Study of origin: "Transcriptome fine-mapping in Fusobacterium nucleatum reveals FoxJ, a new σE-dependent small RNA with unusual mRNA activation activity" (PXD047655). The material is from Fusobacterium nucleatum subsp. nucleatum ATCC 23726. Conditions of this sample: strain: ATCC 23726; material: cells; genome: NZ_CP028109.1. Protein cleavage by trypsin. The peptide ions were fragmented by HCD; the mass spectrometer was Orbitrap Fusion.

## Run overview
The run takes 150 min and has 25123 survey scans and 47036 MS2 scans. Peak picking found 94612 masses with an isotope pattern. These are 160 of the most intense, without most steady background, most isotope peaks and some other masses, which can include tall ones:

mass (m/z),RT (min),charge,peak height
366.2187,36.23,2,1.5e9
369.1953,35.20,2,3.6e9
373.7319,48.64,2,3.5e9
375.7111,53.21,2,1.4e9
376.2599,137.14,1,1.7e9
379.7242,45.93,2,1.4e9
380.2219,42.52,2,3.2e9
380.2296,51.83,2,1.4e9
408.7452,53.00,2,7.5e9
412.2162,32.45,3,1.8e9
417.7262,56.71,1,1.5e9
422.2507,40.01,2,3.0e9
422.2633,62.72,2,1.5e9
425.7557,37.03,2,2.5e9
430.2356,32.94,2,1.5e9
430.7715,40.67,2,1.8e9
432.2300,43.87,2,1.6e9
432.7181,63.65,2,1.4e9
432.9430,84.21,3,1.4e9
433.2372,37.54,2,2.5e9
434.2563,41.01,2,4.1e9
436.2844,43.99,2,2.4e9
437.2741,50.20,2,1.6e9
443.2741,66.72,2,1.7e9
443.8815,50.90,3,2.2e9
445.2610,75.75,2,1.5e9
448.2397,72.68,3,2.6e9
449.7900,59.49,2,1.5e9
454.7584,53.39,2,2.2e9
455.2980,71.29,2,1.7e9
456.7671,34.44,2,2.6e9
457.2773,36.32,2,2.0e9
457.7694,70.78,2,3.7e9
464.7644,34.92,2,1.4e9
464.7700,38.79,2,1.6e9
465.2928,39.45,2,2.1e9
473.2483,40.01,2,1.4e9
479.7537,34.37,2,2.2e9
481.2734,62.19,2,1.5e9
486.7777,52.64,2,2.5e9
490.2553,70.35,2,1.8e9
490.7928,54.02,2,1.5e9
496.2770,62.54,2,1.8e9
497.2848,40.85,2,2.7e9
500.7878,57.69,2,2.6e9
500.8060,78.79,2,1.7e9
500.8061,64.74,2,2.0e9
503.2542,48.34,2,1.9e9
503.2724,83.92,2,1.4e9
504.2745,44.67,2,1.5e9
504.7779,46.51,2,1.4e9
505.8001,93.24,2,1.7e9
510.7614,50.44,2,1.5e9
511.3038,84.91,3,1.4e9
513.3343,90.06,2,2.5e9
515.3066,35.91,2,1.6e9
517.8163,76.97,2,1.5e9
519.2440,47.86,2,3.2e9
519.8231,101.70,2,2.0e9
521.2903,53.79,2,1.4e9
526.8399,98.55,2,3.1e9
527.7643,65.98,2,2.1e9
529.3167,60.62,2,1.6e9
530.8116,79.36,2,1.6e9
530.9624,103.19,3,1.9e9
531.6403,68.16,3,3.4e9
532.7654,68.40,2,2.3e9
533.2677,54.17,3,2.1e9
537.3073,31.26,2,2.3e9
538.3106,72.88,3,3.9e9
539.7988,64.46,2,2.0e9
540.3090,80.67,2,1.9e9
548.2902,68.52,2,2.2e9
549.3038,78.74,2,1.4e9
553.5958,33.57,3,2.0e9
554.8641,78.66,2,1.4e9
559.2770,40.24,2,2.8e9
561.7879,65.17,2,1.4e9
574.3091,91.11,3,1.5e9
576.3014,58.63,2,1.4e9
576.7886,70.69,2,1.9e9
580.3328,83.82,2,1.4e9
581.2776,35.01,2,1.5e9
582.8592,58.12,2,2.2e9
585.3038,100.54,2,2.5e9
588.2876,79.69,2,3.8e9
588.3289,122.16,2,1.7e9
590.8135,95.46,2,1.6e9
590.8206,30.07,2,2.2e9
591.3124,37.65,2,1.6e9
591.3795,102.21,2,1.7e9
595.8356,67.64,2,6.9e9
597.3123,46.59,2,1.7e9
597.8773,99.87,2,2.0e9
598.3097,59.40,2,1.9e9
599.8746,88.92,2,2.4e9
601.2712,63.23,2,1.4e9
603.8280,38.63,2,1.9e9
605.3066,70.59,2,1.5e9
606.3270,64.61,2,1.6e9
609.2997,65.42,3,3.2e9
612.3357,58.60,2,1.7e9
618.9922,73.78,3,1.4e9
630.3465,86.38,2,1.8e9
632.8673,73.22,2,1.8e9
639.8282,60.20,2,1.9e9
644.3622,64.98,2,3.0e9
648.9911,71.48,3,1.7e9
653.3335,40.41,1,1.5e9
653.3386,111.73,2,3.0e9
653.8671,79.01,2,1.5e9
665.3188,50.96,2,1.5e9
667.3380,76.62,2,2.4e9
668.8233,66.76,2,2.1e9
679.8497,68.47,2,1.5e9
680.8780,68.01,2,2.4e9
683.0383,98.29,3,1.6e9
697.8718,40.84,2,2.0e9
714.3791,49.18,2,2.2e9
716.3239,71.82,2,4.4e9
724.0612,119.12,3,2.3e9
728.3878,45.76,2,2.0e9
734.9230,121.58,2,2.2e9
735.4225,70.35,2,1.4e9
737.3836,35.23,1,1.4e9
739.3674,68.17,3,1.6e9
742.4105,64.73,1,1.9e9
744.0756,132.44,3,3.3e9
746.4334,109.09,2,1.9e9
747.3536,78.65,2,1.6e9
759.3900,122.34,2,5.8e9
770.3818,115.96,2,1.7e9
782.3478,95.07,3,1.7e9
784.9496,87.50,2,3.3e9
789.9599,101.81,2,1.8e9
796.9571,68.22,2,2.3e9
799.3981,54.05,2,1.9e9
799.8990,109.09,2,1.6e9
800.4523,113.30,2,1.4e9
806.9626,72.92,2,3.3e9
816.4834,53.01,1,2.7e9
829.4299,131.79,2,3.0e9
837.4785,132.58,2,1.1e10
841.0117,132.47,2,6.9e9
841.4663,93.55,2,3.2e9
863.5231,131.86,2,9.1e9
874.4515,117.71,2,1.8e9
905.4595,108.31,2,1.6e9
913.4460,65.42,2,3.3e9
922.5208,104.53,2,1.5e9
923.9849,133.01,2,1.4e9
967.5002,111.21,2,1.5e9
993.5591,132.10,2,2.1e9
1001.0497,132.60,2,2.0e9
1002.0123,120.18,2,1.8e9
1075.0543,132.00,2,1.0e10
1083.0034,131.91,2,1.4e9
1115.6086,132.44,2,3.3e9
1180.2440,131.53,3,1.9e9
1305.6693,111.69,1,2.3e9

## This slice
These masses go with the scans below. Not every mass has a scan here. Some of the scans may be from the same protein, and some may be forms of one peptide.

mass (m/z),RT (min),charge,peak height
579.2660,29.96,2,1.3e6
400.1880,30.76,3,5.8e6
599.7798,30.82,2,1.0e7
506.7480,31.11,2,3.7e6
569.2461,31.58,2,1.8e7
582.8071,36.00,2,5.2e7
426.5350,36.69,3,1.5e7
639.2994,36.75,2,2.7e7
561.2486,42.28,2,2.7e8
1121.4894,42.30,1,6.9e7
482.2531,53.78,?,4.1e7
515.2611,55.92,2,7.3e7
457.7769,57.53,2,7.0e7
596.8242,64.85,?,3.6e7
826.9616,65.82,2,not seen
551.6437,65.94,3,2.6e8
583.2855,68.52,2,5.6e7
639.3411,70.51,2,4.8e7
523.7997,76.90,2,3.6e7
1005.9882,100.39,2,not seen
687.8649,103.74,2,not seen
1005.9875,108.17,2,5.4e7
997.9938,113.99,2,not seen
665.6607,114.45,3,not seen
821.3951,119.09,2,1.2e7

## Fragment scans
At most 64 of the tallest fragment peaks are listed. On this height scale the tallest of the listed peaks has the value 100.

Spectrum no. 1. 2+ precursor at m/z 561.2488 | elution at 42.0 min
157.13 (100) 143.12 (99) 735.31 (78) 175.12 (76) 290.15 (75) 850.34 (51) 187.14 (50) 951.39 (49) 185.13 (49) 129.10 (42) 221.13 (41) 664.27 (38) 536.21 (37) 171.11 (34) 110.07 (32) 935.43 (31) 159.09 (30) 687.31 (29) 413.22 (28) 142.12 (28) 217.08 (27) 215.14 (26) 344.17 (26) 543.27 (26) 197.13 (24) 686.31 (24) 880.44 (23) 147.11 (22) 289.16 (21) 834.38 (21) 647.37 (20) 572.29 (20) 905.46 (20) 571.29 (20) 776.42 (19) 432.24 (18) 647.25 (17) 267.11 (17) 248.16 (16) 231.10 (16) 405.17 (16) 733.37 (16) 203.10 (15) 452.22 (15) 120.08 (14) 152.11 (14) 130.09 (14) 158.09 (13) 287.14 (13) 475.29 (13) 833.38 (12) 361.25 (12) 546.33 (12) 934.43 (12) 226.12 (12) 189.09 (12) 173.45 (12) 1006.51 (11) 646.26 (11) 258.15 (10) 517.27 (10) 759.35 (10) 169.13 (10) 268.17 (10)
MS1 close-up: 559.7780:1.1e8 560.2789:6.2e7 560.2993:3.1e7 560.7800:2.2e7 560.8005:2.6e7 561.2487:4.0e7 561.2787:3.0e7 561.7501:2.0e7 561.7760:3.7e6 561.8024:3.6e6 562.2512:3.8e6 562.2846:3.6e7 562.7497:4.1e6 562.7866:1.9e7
Peptide matches:
1) GLTDAQMDDR - confident, 99%
Source protein: Acetate kinase (ackA, Q8RED7)
Fragment annotation:
y1 +R	175.12
y2 +D	290.15
y3 +D	405.17
y4 +M	536.21
y5 +Q	664.27
y6 +A	735.31
y7 +D	850.34
y8 +T	951.39
b2 +GL	171.11
y1-NH3	158.09
y5-H2O	646.26
y5-NH3	647.25
a2	143.12
Probably mixed in: LTEETANLTK (2+, m/z 560.30): y1 147.11, b2 215.14, y2 248.16, y3 361.25, y4 475.29, y5 546.33, y6 647.37, y7 776.42, y8 905.46, y9 1006.51

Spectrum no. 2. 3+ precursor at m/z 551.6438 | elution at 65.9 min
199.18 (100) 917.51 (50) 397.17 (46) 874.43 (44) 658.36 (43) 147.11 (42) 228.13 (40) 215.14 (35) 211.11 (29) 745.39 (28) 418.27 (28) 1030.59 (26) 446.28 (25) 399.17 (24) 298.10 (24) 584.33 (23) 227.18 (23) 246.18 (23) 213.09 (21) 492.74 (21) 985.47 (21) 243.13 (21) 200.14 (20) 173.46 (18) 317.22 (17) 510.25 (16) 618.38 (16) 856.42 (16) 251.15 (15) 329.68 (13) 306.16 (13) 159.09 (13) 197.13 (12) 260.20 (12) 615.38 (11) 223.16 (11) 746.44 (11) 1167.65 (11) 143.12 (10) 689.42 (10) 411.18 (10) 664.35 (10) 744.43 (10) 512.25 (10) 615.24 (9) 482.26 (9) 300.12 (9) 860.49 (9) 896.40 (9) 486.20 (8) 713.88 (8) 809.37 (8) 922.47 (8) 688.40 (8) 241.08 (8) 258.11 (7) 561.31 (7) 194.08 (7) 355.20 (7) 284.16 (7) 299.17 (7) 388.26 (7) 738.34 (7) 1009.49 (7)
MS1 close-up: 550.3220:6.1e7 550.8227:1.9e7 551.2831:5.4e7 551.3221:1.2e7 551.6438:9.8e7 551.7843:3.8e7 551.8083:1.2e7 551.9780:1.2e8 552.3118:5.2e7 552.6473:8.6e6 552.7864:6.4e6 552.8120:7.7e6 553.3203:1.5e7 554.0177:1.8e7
Peptide matches:
1) IIVC(+57.02)HLGNGASITAVK - confident, 99%
Source protein: Acetate kinase (ackA, Q8RED7)
Fragment annotation:
y1 +K	147.11
y2 +V	246.18
y3 +A	317.22
y4 +T	418.27
y6 +SI	618.38
y7 +A	689.42
y8 +G	746.44
y9 +N	860.49
y10 +G	917.51
y11 +L	1030.59
y12 +H	1167.65
y12^2+	584.33
y13^2+ +C(+57.02)	664.35
y14^2+ +V	713.88
b2 +II	227.18
b15-NH3^2+	745.39
a2	199.18
int. VC(+57.02)H	397.17
int. C(+57.02)HL	411.18
int. IVC(+57.02)H	510.25
Probably mixed in: VQESPDWLK (2+, m/z 551.28): b2 228.13, y2 260.20, y3 446.28, y4 561.31, y5 658.36, y7 874.43

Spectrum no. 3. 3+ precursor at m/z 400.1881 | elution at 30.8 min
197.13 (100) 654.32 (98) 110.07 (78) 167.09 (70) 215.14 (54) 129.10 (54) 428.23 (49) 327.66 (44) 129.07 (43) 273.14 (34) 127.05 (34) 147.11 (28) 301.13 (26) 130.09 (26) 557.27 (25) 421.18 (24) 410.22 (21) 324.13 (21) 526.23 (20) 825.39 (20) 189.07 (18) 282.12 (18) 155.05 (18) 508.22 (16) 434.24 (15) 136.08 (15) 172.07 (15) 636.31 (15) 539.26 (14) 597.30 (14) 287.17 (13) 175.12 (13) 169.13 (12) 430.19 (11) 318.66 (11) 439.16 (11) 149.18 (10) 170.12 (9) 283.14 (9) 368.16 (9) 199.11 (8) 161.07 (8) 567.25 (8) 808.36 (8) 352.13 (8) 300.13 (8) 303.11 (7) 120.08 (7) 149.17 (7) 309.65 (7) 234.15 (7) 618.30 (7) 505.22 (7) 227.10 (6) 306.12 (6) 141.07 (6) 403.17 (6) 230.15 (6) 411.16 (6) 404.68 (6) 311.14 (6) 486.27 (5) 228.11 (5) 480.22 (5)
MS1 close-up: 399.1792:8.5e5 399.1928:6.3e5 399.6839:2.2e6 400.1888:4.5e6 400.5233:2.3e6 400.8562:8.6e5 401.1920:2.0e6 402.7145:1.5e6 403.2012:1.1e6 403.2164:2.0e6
Peptide matches:
1) EIMGNPEH(+57.02)SK - leaning, 75%
2) none of these - doubtful, 25%
Source protein: Acetate kinase (ackA, Q8RED7), if the peptide is right
Fragment annotation:
y1 +K	147.11
y2 +S	234.15
y3 +H(+57.02)	428.23
y4 +E	557.27
y5 +P	654.32
y5^2+	327.66
y7 +GN	825.39
y1-H2O	129.10
y1-NH3	130.09
y3-H2O	410.22
y4-H2O	539.26
y5-H2O	636.31
y5-H2O^2+	318.66
y7-NH3	808.36
y7-NH3^2+	404.68
a2	215.14
int. MGN	303.11
int. PEH(+57.02)-H2O	403.17
int. EH(+57.02)S	411.16
int. PEH(+57.02)	421.18
int. PEH(+57.02)S	508.22
imm H	110.07

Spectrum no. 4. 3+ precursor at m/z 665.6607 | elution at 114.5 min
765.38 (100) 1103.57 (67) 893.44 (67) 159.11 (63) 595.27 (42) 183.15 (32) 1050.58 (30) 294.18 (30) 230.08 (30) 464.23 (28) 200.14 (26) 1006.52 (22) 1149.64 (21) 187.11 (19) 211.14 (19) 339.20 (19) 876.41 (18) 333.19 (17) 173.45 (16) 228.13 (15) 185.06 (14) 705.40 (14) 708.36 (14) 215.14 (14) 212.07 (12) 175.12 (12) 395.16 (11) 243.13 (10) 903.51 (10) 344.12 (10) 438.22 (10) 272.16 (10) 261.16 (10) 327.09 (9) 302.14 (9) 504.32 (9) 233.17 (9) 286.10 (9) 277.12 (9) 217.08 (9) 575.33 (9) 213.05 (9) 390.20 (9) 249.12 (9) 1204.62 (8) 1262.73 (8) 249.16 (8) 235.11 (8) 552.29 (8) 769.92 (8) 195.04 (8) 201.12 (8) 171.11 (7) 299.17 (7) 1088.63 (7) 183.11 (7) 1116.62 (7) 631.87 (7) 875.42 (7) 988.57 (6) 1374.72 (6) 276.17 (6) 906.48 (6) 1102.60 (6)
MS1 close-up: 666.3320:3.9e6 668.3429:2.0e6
Peptide matches:
1) SVDTSMGLTPLQGLMMGTR - confident, 99%
Source protein: Acetate kinase (ackA, Q8RED7)
Fragment annotation:
y1 +R	175.12
y2 +T	276.17
y3 +G	333.19
y4 +M	464.23
y5 +M	595.27
y6 +L	708.36
y7 +G	765.38
y8 +Q	893.44
y9 +L	1006.52
y10 +P	1103.57
y10^2+	552.29
y11 +T	1204.62
y13 +GL	1374.72
b2 +SV	187.11
b3 +D	302.14
y8-H2O	875.42
y8-NH3	876.41
y8-H2O^2+	438.22
a2	159.11
int. GL	171.11
int. PL-CO	183.15
int. PL	211.14
int. LT	215.14
int. DT	217.08
int. GLT	272.16
int. LQG	299.17
int. PLQ	339.20

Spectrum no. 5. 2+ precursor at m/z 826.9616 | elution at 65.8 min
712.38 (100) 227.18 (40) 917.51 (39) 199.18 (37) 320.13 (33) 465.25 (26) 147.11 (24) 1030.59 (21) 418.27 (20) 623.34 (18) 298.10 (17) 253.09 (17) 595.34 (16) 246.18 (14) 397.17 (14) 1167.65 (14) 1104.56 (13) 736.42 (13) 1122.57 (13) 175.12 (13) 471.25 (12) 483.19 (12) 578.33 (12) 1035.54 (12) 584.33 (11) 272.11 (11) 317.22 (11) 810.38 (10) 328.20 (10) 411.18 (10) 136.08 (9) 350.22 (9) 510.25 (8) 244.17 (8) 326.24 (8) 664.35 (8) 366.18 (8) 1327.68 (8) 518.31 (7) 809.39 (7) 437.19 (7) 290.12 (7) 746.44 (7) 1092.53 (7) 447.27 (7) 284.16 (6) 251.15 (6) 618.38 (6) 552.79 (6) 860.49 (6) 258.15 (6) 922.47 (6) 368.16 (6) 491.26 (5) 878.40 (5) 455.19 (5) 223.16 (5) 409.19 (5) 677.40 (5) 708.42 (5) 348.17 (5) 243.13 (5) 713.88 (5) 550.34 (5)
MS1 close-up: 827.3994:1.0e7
Same neutral mass as scan 2, in a different charge state and at about the same time. Shared peaks include scan 2's y8, y9, y10, y11, y12, y12^2+, y13^2+ and y14^2+.
Peptide matches:
1) IIVC(+57.02)HLGNGASITAVK - confident, 99%
Source protein: Acetate kinase (ackA, Q8RED7)
Fragment annotation:
y1 +K	147.11
y2 +V	246.18
y3 +A	317.22
y4 +T	418.27
y6 +SI	618.38
y8 +GA	746.44
y9 +N	860.49
y10 +G	917.51
y11 +L	1030.59
y12 +H	1167.65
y12^2+	584.33
y13 +C(+57.02)	1327.68
y13^2+	664.35
y14^2+ +V	713.88
b2 +II	227.18
b3 +V	326.24
b5 +C(+57.02)H	623.34
b6 +L	736.42
b10	1035.54
b11 +S	1122.57
b11-H2O	1104.56
b11-H2O^2+	552.79
a2	199.18
a5	595.34
a6	708.42
int. HL-CO	223.16
int. HL	251.15
int. C(+57.02)H	298.10
int. VC(+57.02)H	397.17
int. C(+57.02)HL	411.18
int. IVC(+57.02)H	510.25

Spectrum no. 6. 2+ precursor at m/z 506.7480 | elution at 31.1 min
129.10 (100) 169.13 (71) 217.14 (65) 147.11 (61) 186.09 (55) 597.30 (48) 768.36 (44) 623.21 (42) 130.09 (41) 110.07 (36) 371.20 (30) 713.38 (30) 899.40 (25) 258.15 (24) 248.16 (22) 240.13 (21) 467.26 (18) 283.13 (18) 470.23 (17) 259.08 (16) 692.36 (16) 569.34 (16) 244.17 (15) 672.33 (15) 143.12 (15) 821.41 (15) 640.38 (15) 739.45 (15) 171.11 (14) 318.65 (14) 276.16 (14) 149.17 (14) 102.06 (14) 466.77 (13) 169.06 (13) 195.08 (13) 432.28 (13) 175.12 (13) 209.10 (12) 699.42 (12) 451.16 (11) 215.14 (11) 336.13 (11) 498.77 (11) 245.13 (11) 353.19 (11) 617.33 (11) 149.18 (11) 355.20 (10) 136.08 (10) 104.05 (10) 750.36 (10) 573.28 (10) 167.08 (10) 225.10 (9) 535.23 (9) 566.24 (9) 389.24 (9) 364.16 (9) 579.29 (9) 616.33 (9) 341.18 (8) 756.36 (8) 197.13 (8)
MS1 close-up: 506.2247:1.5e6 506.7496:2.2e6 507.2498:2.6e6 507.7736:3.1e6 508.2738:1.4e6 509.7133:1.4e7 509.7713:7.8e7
Peptide matches:
1) IMGNPEHSK - confident, 99%
Source protein: Acetate kinase (ackA, Q8RED7)
Fragment annotation:
y1 +K	147.11
y3 +HS	371.20
y5 +PE	597.30
y7 +GN	768.36
y8 +M	899.40
b2 +IM	245.13
y1-H2O	129.10
y1-NH3	130.09
y3-H2O	353.19
y5-H2O	579.29
y7-H2O	750.36
a2	217.14
int. PEH	364.16
imm E	102.06
imm M	104.05
imm H	110.07

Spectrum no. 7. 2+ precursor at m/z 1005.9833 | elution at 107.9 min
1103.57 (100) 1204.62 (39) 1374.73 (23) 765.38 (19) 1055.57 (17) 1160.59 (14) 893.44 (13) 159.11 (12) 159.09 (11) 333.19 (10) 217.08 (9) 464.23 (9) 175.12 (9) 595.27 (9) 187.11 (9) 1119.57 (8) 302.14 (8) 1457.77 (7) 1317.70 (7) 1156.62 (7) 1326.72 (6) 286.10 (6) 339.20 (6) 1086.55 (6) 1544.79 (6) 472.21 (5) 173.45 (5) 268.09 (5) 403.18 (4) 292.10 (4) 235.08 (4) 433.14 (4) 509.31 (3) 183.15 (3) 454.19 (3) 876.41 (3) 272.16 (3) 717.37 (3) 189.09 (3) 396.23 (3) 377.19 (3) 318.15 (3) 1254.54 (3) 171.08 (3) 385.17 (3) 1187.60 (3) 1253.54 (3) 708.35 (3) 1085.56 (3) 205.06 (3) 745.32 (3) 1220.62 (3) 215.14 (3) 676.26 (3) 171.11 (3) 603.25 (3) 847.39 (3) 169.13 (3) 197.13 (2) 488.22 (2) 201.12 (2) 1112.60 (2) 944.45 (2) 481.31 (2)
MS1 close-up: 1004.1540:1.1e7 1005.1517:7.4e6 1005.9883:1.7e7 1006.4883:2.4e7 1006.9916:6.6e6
Compared with scan 4, the neutral mass is about 15.99 Da heavier. The peaks in common include that scan's y4, y5, y6, y7, y8, y10, y11 and y13.
Peptide matches:
1) SVDTSM(+15.99)GLTPLQGLMMGTR - confident, 99%
Source protein: Acetate kinase (ackA, Q8RED7)
Fragment annotation:
y1 +R	175.12
y3 +GT	333.19
y4 +M	464.23
y5 +M	595.27
y6 +L	708.35
y7 +G	765.38
y8 +Q	893.44
y10 +PL	1103.57
y11 +T	1204.62
y12 +L	1317.70
y13 +G	1374.73
b2 +SV	187.11
b3 +D	302.14
b4 +T	403.18
y8-NH3	876.41
y10-H2O	1085.56
y10-NH3	1086.55
y11-NH3	1187.60
y14-CH4SO	1457.77
y15-CH4SO	1544.79
b4-H2O	385.17
b5-H2O	472.21
b7-H2O	676.26
a2	159.11
int. TS-H2O	171.08
int. GL	171.11
int. TS	189.09
int. LT-H2O	197.13
int. M(+15.99)G	205.06
int. LT	215.14
int. DT	217.08
int. SM(+15.99)	235.08
int. GLT	272.16
int. SM(+15.99)G	292.10
int. M(+15.99)GL	318.15
int. PLQ	339.20
int. PLQG	396.23
int. PLQGL	509.31

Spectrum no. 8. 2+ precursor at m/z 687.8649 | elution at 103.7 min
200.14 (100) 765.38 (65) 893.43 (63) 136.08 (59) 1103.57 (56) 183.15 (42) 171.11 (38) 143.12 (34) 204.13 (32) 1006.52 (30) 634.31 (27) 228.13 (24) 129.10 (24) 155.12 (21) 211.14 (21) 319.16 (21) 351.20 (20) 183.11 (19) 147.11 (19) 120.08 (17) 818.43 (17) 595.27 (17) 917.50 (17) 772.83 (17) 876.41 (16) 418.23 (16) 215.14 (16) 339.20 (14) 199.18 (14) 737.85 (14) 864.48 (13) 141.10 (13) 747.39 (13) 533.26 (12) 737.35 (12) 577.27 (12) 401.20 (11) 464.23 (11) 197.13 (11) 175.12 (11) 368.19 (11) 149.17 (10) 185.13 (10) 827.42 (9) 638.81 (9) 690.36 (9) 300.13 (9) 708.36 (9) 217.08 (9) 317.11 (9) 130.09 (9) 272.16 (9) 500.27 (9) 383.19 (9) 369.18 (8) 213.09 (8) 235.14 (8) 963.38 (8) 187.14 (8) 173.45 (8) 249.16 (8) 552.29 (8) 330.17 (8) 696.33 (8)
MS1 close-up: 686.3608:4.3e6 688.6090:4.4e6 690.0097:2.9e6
Against scan 4, this peptide measures about 620.25 Da lighter. The peaks in common include scan 4's y4, y5, y6, y7, y8, y9, y10 and y10^2+.
Peptide matches:
1) GLTPLQGLMMGTR - confident, 99%
Source protein: Acetate kinase (ackA, Q8RED7)
Fragment annotation:
y1 +R	175.12
y4 +MGT	464.23
y5 +M	595.27
y6 +L	708.36
y7 +G	765.38
y7^2+	383.19
y8 +Q	893.43
y9 +L	1006.52
y10 +P	1103.57
y10^2+	552.29
b2 +GL	171.11
b3 +T	272.16
y8-NH3	876.41
b4-H2O	351.20
a2	143.12
int. PLQ	339.20

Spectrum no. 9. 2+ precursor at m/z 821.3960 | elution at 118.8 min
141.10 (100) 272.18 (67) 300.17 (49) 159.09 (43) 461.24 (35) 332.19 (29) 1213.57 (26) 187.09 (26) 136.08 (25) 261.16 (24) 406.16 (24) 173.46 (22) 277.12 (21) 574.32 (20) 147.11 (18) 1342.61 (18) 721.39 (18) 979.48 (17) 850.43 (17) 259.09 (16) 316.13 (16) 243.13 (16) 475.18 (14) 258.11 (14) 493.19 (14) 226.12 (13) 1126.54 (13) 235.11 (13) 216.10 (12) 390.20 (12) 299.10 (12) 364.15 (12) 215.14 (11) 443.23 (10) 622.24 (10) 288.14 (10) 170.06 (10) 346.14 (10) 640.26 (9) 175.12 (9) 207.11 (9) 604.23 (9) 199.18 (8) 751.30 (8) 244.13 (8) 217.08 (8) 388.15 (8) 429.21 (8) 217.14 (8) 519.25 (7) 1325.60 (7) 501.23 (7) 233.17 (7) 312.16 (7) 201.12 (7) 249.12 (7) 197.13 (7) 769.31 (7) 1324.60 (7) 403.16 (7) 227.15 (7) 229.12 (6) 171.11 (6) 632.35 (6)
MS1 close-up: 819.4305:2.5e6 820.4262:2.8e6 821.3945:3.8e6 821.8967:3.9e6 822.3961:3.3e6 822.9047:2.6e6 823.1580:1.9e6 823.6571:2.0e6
Peptide matches:
1) IWESFEEFLEANK - confident, 99%
Source protein: Putative tRNA (cytidine(34)-2'-O)-methyltransferase (HMPREF0397_1361, D5RDS6)
Fragment annotation:
y1 +K	147.11
y2 +N	261.16
y3 +A	332.19
y4 +E	461.24
y5 +L	574.32
y6 +F	721.39
y7 +E	850.43
y8 +E	979.48
y9 +F	1126.54
y10 +S	1213.57
y11 +E	1342.61
b2 +IW	300.17
b3 +E	429.21
y2-NH3	244.13
y4-H2O	443.23
y11-H2O	1324.60
y11-NH3	1325.60
a2	272.18
int. SF-CO	207.11
int. LE-CO	215.14
int. ES	217.08
int. SF	235.11
int. LE	243.13
int. FE-CO	249.12
int. EE	259.09
int. FE	277.12
int. WE-CO	288.14
int. WE	316.13
int. ESF-H2O	346.14
int. ESF	364.15
int. FEE-H2O	388.15
int. EFL	390.20
int. WES	403.16
int. FEE	406.16
int. ESFE	493.19
int. EEFL	519.25
imm W	159.09

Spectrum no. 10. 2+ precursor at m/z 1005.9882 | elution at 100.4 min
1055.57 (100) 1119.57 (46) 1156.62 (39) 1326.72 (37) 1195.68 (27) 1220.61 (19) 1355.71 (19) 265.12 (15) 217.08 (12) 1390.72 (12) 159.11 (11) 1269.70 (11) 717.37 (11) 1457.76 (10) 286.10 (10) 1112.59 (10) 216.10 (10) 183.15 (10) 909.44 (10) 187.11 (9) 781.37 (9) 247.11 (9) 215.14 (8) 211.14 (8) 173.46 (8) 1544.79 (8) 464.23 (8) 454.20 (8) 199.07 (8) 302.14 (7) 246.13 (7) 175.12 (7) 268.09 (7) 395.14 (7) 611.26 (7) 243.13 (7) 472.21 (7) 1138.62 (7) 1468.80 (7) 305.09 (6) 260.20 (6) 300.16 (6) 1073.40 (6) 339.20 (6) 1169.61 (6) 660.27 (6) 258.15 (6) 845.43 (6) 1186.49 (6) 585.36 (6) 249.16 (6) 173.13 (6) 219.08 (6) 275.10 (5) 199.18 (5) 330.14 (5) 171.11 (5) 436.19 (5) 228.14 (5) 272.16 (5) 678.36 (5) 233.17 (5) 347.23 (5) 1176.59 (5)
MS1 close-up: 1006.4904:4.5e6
Same precursor as scan 7, but 8 min earlier. A modification may sit on another residue here, which would move the fragments between the two sites. Shared peaks include that scan's b2, b3, y1 and y4.
Peptide matches:
1) SVDTSMGLTPLQGLM(+15.99)MGTR - fairly confident, 95%
2) SVDTSMGLTPLQGLMM(+15.99)GTR - doubtful, 5%
The doubt is over which residue is modified.
Source protein: Acetate kinase (ackA, Q8RED7)
Fragment annotation, taking the likeliest candidate:
y1 +R	175.12
y4 +MGT	464.23
y5 +M(+15.99)	611.26
y7 +GL	781.37
y8 +Q	909.44
y10 +PL	1119.57
y11 +T	1220.61
y13 +GL	1390.72
b2 +SV	187.11
b3 +D	302.14
y7-CH4SO	717.37
y8-CH4SO	845.43
y10-CH4SO	1055.57
y11-CH4SO	1156.62
y12-CH4SO	1269.70
y13-CH4SO	1326.72
y14-CH4SO	1457.76
y15-CH4SO	1544.79
b5-H2O	472.21
b7-H2O	660.27
a2	159.11
int. GLT	272.16
int. PLQ	339.20

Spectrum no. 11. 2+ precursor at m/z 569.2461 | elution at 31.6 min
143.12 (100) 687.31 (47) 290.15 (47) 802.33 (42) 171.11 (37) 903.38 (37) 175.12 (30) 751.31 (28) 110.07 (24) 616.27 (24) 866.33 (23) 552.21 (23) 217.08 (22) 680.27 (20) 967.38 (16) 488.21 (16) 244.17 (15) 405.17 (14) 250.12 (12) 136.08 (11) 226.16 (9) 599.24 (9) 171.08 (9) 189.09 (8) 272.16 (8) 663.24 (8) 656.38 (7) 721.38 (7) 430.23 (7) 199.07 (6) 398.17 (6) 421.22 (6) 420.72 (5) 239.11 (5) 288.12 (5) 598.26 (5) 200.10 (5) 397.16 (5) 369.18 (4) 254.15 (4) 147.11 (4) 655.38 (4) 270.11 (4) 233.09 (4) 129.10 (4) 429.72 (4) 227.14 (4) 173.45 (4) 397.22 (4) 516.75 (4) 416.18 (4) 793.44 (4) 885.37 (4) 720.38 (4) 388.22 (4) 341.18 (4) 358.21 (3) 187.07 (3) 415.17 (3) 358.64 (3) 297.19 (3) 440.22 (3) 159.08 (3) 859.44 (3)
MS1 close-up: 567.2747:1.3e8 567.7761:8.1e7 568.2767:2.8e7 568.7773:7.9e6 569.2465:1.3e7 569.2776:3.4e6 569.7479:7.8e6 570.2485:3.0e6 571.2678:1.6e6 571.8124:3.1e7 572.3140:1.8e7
Against scan 1, the neutral mass is about 15.99 Da heavier. Recurring here: that scan's b2, y1, y2 and y3. Shifted by that mass: scan 1's y4 to 552.21, y5 to 680.27, y6 to 751.31, y7 to 866.33, y8 to 967.38.
Peptide matches:
1) GLTDAQM(+15.99)DDR - confident, 99%
Source protein: Acetate kinase (ackA, Q8RED7)
Fragment annotation:
y1 +R	175.12
y2 +D	290.15
y3 +D	405.17
y4 +M(+15.99)	552.21
y5 +Q	680.27
y6 +A	751.31
y7 +D	866.33
y8 +T	967.38
b2 +GL	171.11
b3 +T	272.16
y4-CH4SO	488.21
y5-CH4SO	616.27
y5-NH3	663.24
y6-CH4SO	687.31
y7-CH4SO	802.33
y8-CH4SO	903.38
b3-H2O	254.15
b4-H2O	369.18
b5-H2O	440.22
a2	143.12
a3	244.17
int. DA-CO	159.08
int. DA	187.07
int. TD-CO	189.09
int. TD-H2O	199.07
int. AQ	200.10
int. TD	217.08
int. TDA-H2O	270.11
int. TDA	288.12
int. TDAQ	416.18

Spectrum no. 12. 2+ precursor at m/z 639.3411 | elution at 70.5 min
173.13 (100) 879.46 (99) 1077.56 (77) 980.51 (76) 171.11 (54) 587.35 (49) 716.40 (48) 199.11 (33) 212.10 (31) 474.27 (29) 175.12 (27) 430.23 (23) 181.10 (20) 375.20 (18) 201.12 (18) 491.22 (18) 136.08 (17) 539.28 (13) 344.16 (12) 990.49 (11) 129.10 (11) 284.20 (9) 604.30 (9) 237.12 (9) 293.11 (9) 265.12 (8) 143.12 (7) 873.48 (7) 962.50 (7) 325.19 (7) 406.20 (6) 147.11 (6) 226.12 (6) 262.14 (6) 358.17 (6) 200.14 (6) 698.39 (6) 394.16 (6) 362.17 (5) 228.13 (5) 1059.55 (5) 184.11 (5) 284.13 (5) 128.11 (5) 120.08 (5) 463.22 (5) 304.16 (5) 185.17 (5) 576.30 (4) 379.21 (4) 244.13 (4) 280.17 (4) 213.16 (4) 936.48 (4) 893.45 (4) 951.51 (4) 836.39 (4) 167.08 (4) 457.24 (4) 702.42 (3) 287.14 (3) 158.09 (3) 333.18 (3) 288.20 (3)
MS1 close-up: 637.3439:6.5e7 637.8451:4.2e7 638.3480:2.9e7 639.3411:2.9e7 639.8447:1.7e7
Peptide matches:
1) TVPTYELVAER - confident, 99%
Source protein: Ribonuclease 3 (rnc, Q8RGX3)
Fragment annotation:
y1 +R	175.12
y2 +E	304.16
y3 +A	375.20
y4 +V	474.27
y5 +L	587.35
y6 +E	716.40
y7 +Y	879.46
y8 +T	980.51
y9 +P	1077.56
y9^2+	539.28
b2 +TV	201.12
y1-NH3	158.09
y2-NH3	287.14
y3-NH3	358.17
y4-NH3	457.24
y6-H2O	698.39
y8-H2O	962.50
y9-H2O	1059.55
b3-H2O	280.17
a2	173.13
int. VA-CO	143.12
int. VA	171.11
int. PT-H2O	181.10
int. LV-CO	185.17
int. PT	199.11
int. LV	213.16
int. TY-CO	237.12
int. TY	265.12
int. LVA	284.20
int. YE	293.11
int. PTY-H2O	344.16
int. PTY	362.17
int. TYE	394.16
int. YEL	406.20
int. PTYE	491.22
int. PTYEL	604.30
imm Y	136.08

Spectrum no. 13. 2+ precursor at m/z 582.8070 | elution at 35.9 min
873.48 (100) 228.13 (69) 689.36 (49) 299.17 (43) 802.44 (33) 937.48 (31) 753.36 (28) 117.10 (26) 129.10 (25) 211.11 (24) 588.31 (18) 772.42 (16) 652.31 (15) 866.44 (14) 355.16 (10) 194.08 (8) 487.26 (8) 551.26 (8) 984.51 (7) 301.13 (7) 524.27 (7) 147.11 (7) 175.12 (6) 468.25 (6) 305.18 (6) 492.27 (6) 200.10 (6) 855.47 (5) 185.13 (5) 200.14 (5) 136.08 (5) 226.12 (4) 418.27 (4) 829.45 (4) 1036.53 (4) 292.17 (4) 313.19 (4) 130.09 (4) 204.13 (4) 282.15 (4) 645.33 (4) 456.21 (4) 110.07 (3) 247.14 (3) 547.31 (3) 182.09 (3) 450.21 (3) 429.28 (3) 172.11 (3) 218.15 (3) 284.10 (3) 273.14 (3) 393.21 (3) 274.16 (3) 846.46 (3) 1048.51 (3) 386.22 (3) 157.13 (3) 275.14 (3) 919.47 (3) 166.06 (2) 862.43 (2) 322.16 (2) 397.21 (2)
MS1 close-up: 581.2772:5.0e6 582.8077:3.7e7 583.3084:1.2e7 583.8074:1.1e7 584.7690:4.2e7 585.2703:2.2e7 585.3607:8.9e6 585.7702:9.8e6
Peptide matches:
1) VQALTTTQM(+15.99)R - confident, 99%
Source protein: OmpA family protein (HMPREF0397_2105, D5RFX0)
Fragment annotation:
y1 +R	175.12
y2 +M(+15.99)	322.16
y3 +Q	450.21
y4 +T	551.26
y5 +T	652.31
y6 +T	753.36
y7 +L	866.44
y8 +A	937.48
b2 +VQ	228.13
b3 +A	299.17
y3-CH4SO	386.22
y4-CH4SO	487.26
y5-CH4SO	588.31
y6-CH4SO	689.36
y7-CH4SO	802.44
y8-CH4SO	873.48
y8-H2O	919.47
y9-NH3	1048.51
y9-H2O^2+	524.27
b2-NH3	211.11
b3-NH3	282.15
a2	200.14
int. QAL	313.19

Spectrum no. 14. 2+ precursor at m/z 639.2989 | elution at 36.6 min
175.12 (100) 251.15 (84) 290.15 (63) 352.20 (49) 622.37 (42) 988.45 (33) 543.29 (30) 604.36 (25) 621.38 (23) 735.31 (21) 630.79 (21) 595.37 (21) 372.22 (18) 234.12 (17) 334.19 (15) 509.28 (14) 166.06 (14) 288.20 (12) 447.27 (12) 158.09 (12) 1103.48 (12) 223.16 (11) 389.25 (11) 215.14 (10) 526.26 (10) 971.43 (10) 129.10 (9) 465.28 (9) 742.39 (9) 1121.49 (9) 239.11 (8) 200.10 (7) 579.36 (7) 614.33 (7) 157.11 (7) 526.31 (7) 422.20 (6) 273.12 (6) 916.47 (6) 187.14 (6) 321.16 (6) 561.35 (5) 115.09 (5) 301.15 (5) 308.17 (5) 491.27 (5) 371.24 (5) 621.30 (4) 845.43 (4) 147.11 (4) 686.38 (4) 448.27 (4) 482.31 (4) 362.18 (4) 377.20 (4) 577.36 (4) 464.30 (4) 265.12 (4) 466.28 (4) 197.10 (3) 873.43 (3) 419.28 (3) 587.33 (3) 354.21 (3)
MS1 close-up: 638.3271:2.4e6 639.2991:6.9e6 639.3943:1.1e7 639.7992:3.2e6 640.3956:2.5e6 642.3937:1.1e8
Relative to scan 1, the neutral mass is about 156.10 Da heavier. Recurring here: scan 1's y1, y2 and y6.
Peptide matches:
1) RGLTDAQMDDR - confident, 99%
Source protein: Acetate kinase (ackA, Q8RED7)
Fragment annotation:
y1 +R	175.12
y2 +D	290.15
y6	735.31
y10	1121.49
b5	543.29
b6 +A	614.33
b7 +Q	742.39
b8 +M	873.43
b9 +D	988.45
b10 +D	1103.48
y1-H2O	157.11
y1-NH3	158.09
y2-NH3	273.12
b2-NH3	197.10
b5-NH3	526.26
b9-NH3	971.43
a8	845.43
prec-NH3^2+	630.79

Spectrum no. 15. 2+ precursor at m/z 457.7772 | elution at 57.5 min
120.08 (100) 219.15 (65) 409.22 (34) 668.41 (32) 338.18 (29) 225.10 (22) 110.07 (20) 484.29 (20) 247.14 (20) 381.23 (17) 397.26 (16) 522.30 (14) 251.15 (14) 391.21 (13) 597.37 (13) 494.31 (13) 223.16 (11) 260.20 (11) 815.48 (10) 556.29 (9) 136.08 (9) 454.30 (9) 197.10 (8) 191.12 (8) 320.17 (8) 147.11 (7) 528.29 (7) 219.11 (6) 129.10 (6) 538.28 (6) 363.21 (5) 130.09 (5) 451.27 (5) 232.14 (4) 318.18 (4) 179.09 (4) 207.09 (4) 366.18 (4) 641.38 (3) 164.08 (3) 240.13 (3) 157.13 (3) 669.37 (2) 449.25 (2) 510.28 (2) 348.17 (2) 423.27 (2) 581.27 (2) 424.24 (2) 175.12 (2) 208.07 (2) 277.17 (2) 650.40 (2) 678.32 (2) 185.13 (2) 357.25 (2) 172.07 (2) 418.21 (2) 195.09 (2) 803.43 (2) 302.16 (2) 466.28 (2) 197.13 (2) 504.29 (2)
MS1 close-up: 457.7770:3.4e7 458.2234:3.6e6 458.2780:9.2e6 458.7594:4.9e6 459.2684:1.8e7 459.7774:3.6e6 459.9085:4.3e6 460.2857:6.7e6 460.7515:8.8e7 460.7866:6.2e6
Peptide matches:
1) VFALSHIK - confident, 99%
Source protein: Ribonuclease 3 (rnc, Q8RGX3)
Fragment annotation:
y1 +K	147.11
y2 +I	260.20
y3 +H	397.26
y4 +S	484.29
y5 +L	597.37
y6 +A	668.41
y7 +F	815.48
b2 +VF	247.14
b3 +A	318.18
y1-H2O	129.10
y1-NH3	130.09
y4-H2O	466.28
y6-H2O	650.40
a2	219.15
int. AL-CO	157.13
int. AL	185.13
int. FA-CO	191.12
int. SH-CO	197.10
int. SH-H2O	207.09
int. FA	219.11
int. HI-CO	223.16
int. SH	225.10
int. HI	251.15
int. LSH-H2O	320.17
int. LSH	338.18
int. ALSH	409.22
int. LSHI	451.27
imm H	110.07
imm F	120.08

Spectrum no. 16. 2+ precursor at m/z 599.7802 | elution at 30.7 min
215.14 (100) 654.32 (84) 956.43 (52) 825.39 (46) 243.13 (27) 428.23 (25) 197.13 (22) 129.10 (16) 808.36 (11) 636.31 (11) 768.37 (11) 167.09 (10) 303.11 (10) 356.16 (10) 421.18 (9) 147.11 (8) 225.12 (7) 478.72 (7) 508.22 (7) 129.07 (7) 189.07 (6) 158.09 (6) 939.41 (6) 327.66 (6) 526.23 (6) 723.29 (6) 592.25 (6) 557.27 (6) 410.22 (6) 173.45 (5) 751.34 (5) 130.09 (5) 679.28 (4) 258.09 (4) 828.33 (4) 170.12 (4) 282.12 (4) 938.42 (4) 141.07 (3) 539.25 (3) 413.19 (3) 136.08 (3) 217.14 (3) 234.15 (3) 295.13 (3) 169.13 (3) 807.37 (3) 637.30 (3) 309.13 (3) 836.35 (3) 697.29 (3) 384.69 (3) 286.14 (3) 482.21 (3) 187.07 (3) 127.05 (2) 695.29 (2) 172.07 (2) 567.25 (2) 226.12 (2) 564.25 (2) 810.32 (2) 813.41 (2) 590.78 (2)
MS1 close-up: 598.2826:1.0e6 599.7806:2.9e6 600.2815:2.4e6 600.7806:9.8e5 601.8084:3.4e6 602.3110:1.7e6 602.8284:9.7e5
Peptide matches:
1) EIMGNPEH(+57.02)SK - leaning, 75%
2) none of these - doubtful, 25%
Source protein: Acetate kinase (ackA, Q8RED7), if the peptide is right
Fragment annotation:
y1 +K	147.11
y2 +S	234.15
y3 +H(+57.02)	428.23
y4 +E	557.27
y5 +P	654.32
y5^2+	327.66
y6 +N	768.37
y6^2+	384.69
y7 +G	825.39
y7^2+	413.19
y8 +M	956.43
y8^2+	478.72
b2 +EI	243.13
y1-H2O	129.10
y1-NH3	130.09
y3-H2O	410.22
y4-H2O	539.25
y5-H2O	636.31
y6-NH3	751.34
y7-H2O	807.37
y7-NH3	808.36
y8-H2O	938.42
y8-NH3	939.41
b2-H2O	225.12
b3-H2O	356.16
a2	215.14
prec-H2O^2+	590.78
int. GN	172.07
int. MG	189.07
int. H(+57.02)S	282.12
int. MGN	303.11
int. PEH(+57.02)	421.18
int. PEH(+57.02)S	508.22

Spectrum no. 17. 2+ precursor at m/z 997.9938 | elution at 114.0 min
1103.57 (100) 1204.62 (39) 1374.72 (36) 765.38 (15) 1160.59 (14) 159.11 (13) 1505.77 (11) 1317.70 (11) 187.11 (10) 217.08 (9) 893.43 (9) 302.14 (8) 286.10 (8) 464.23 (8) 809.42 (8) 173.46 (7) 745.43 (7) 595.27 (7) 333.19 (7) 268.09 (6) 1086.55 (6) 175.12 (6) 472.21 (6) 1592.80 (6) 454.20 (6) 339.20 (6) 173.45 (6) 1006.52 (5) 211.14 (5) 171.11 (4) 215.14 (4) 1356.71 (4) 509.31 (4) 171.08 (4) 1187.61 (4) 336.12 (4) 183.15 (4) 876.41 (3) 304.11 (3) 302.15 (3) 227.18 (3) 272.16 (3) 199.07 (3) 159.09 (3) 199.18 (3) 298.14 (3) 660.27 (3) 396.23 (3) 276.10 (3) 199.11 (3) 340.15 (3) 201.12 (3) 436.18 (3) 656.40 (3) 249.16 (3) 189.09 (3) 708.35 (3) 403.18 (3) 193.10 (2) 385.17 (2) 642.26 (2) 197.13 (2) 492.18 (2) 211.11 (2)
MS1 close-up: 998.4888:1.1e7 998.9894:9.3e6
Same neutral mass as scan 4, in a different charge state and at about the same time. Shared peaks include that scan's y5, y6, y7, y8, y9, y10, y11 and y13.
Peptide matches:
1) SVDTSMGLTPLQGLMMGTR - confident, 99%
Source protein: Acetate kinase (ackA, Q8RED7)
Fragment annotation:
y1 +R	175.12
y3 +GT	333.19
y4 +M	464.23
y5 +M	595.27
y6 +L	708.35
y7 +G	765.38
y8 +Q	893.43
y9 +L	1006.52
y10 +P	1103.57
y11 +T	1204.62
y12 +L	1317.70
y13 +G	1374.72
y14 +M	1505.77
y15 +S	1592.80
b2 +SV	187.11
b3 +D	302.14
b4 +T	403.18
y8-NH3	876.41
y10-NH3	1086.55
y13-H2O	1356.71
b4-H2O	385.17
b5-H2O	472.21
b7-H2O	660.27
a2	159.11
int. TS-H2O	171.08
int. GL	171.11
int. PL-CO	183.15
int. TS	189.09
int. LT-H2O	197.13
int. DT-H2O	199.07
int. TP	199.11
int. PL	211.14
int. LT	215.14
int. DT	217.08
int. GLT	272.16
int. SMG	276.10
int. DTS-H2O	286.10
int. MGL	302.15
int. DTS	304.11
int. PLQ	339.20
int. PLQG	396.23
int. PLQGL	509.31

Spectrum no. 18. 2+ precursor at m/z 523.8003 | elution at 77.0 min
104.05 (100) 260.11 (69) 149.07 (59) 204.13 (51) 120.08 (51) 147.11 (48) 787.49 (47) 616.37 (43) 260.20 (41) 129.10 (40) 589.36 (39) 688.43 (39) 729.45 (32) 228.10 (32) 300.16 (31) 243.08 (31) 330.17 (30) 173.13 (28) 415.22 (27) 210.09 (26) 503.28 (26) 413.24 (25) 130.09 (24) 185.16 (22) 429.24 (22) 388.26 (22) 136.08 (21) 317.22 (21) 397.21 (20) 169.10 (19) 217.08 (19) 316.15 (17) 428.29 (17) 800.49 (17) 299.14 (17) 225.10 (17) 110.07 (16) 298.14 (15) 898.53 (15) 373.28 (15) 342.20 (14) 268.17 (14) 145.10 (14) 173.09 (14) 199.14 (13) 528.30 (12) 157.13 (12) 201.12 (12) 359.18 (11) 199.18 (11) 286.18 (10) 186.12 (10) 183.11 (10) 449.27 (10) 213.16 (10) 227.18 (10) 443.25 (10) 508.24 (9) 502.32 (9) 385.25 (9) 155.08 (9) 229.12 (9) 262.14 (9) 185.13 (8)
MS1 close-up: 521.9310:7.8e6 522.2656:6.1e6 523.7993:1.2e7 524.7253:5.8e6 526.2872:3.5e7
Peptide matches:
1) MQVVSEILK - confident, 99%
Source protein: Uncharacterized protein (HMPREF0397_1602, D5REG7)
Fragment annotation:
y1 +K	147.11
y2 +L	260.20
y3 +I	373.28
y4 +E	502.32
y5 +S	589.36
y6 +V	688.43
y7 +V	787.49
b2 +MQ	260.11
b3 +V	359.18
y1-H2O	129.10
y1-NH3	130.09
y5-H2O^2+	286.18
y7-H2O^2+	385.25
y8-NH3	898.53
y8-H2O^2+	449.27
b2-NH3	243.08
int. VSE-H2O	298.14
int. VSE	316.15
int. SEI	330.17
int. VVSE	415.22
int. VSEI	429.24
int. SEIL	443.25
imm M	104.05
Probably mixed in: GSTALLDAIGK (2+, m/z 523.30): y2 204.13, y3 317.22, y4 388.26, y5 503.28, y6 616.37, y7 729.45, y8 800.49

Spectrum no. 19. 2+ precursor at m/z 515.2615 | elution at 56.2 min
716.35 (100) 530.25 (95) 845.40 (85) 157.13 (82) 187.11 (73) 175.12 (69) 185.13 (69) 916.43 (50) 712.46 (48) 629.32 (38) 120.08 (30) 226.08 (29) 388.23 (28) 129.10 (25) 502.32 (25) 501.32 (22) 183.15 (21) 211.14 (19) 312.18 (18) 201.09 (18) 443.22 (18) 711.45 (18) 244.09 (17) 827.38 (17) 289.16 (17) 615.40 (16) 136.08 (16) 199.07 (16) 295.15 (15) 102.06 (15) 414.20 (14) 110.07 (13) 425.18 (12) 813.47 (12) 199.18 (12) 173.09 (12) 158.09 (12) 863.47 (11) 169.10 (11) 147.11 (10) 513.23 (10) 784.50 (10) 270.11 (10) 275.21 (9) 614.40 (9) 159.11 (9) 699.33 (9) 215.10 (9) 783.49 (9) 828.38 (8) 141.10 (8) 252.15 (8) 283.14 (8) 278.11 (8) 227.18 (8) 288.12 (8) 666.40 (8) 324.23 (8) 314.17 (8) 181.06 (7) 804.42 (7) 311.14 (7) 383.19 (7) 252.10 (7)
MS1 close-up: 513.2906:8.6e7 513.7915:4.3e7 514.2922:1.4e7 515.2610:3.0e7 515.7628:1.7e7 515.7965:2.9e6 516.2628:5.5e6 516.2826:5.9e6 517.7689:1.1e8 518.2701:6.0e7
Peptide matches:
1) LAESVSMHR - confident, 99%
Source protein: Acetate kinase (ackA, Q8RED7)
Fragment annotation:
y1 +R	175.12
y2 +H	312.18
y3 +M	443.22
y4 +S	530.25
y5 +V	629.32
y6 +S	716.35
y7 +E	845.40
y8 +A	916.43
b2 +LA	185.13
b3 +E	314.17
y1-NH3	158.09
y2-NH3	295.15
y4-NH3	513.23
y6-NH3	699.33
y7-H2O	827.38
y7-NH3	828.38
y7-H2O^2+	414.20
b4-H2O	383.19
a2	157.13
int. SV-CO	159.11
int. SV-H2O	169.10
int. AE-CO	173.09
int. SV	187.11
int. AE	201.09
int. AES-H2O	270.11
int. AES	288.12
imm E	102.06
imm H	110.07

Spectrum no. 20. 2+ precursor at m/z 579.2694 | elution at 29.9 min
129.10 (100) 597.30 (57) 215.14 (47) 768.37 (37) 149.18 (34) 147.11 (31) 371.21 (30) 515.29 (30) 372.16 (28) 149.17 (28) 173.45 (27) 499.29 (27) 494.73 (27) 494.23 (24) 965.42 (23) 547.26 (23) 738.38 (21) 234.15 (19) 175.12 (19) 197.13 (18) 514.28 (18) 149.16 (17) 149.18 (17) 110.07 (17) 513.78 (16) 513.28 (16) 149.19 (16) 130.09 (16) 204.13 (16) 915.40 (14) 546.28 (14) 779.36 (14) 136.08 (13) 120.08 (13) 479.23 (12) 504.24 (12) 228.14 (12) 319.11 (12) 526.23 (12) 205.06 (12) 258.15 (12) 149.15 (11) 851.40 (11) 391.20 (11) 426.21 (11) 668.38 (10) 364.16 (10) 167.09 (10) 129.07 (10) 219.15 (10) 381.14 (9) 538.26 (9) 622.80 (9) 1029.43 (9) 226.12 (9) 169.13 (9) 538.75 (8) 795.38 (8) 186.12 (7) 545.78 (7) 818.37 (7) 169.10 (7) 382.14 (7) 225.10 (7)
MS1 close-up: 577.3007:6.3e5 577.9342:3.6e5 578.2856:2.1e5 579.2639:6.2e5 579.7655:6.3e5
Compared with scan 6, this peptide measures about 145.04 Da heavier. Shared peaks include that scan's y1, y3, y5 and y7.
Peptide matches:
1) EIM(+15.99)GNPEHSK - confident, 99%
Source protein: Acetate kinase (ackA, Q8RED7)
Fragment annotation:
y1 +K	147.11
y2 +S	234.15
y3 +H	371.21
y5 +PE	597.30
y7 +GN	768.37
y8 +M(+15.99)	915.40
y1-H2O	129.10
y1-NH3	130.09
y8-CH4SO	851.40
b3-H2O	372.16
a2	215.14
int. M(+15.99)GN	319.11
int. PEH	364.16
imm H	110.07

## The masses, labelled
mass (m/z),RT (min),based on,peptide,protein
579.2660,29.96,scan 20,EIM(+15.99)GNPEHSK,ackA
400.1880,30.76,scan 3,EIMGNPEH(+57.02)SK (uncertain),"ackA, if the peptide is right"
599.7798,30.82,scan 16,EIMGNPEH(+57.02)SK (uncertain),"ackA, if the peptide is right"
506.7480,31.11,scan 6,IMGNPEHSK,ackA
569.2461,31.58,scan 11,GLTDAQM(+15.99)DDR,ackA
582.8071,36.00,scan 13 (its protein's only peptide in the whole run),VQALTTTQM(+15.99)R,OmpA family protein (D5RFX0) (rests on one peptide)
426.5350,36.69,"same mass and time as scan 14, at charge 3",RGLTDAQMDDR,ackA
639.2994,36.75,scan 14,RGLTDAQMDDR,ackA
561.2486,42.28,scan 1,GLTDAQMDDR,ackA
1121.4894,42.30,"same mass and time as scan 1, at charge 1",GLTDAQMDDR,ackA
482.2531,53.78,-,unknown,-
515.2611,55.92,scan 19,LAESVSMHR,ackA
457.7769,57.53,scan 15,VFALSHIK,rnc
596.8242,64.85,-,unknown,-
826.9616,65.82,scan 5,IIVC(+57.02)HLGNGASITAVK,ackA
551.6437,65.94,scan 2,IIVC(+57.02)HLGNGASITAVK,ackA
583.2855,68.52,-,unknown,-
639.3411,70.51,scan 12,TVPTYELVAER,rnc
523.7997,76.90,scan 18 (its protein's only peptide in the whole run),MQVVSEILK,Uncharacterized protein (D5REG7) (rests on one peptide)
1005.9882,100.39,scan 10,SVDTSMGLTPLQGLM(+15.99)MGTR (site uncertain),ackA
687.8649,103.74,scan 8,GLTPLQGLMMGTR,ackA
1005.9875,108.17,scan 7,SVDTSM(+15.99)GLTPLQGLMMGTR,ackA
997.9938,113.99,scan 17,SVDTSMGLTPLQGLMMGTR,ackA
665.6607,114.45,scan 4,SVDTSMGLTPLQGLMMGTR,ackA
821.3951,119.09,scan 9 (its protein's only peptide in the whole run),IWESFEEFLEANK,Putative tRNA (cytidine(34)-2'-O)-methyltransferase (D5RDS6) (rests on one peptide)

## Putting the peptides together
- Scans 1, 2, 4, 5, 6, 7, 8, 10, 11, 14, 17, 19 and 20: 8 peptides of Acetate kinase (ackA, Q8RED7). These scans cover residues 194-219, 223-241, 257-267 and 300-308 of its 398 residues. Scans 3 and 16 may belong here too.
- Scans 12 and 15: 2 peptides of Ribonuclease 3 (rnc, Q8RGX3). These scans cover residues 139-146 and 175-185 of its 234 residues.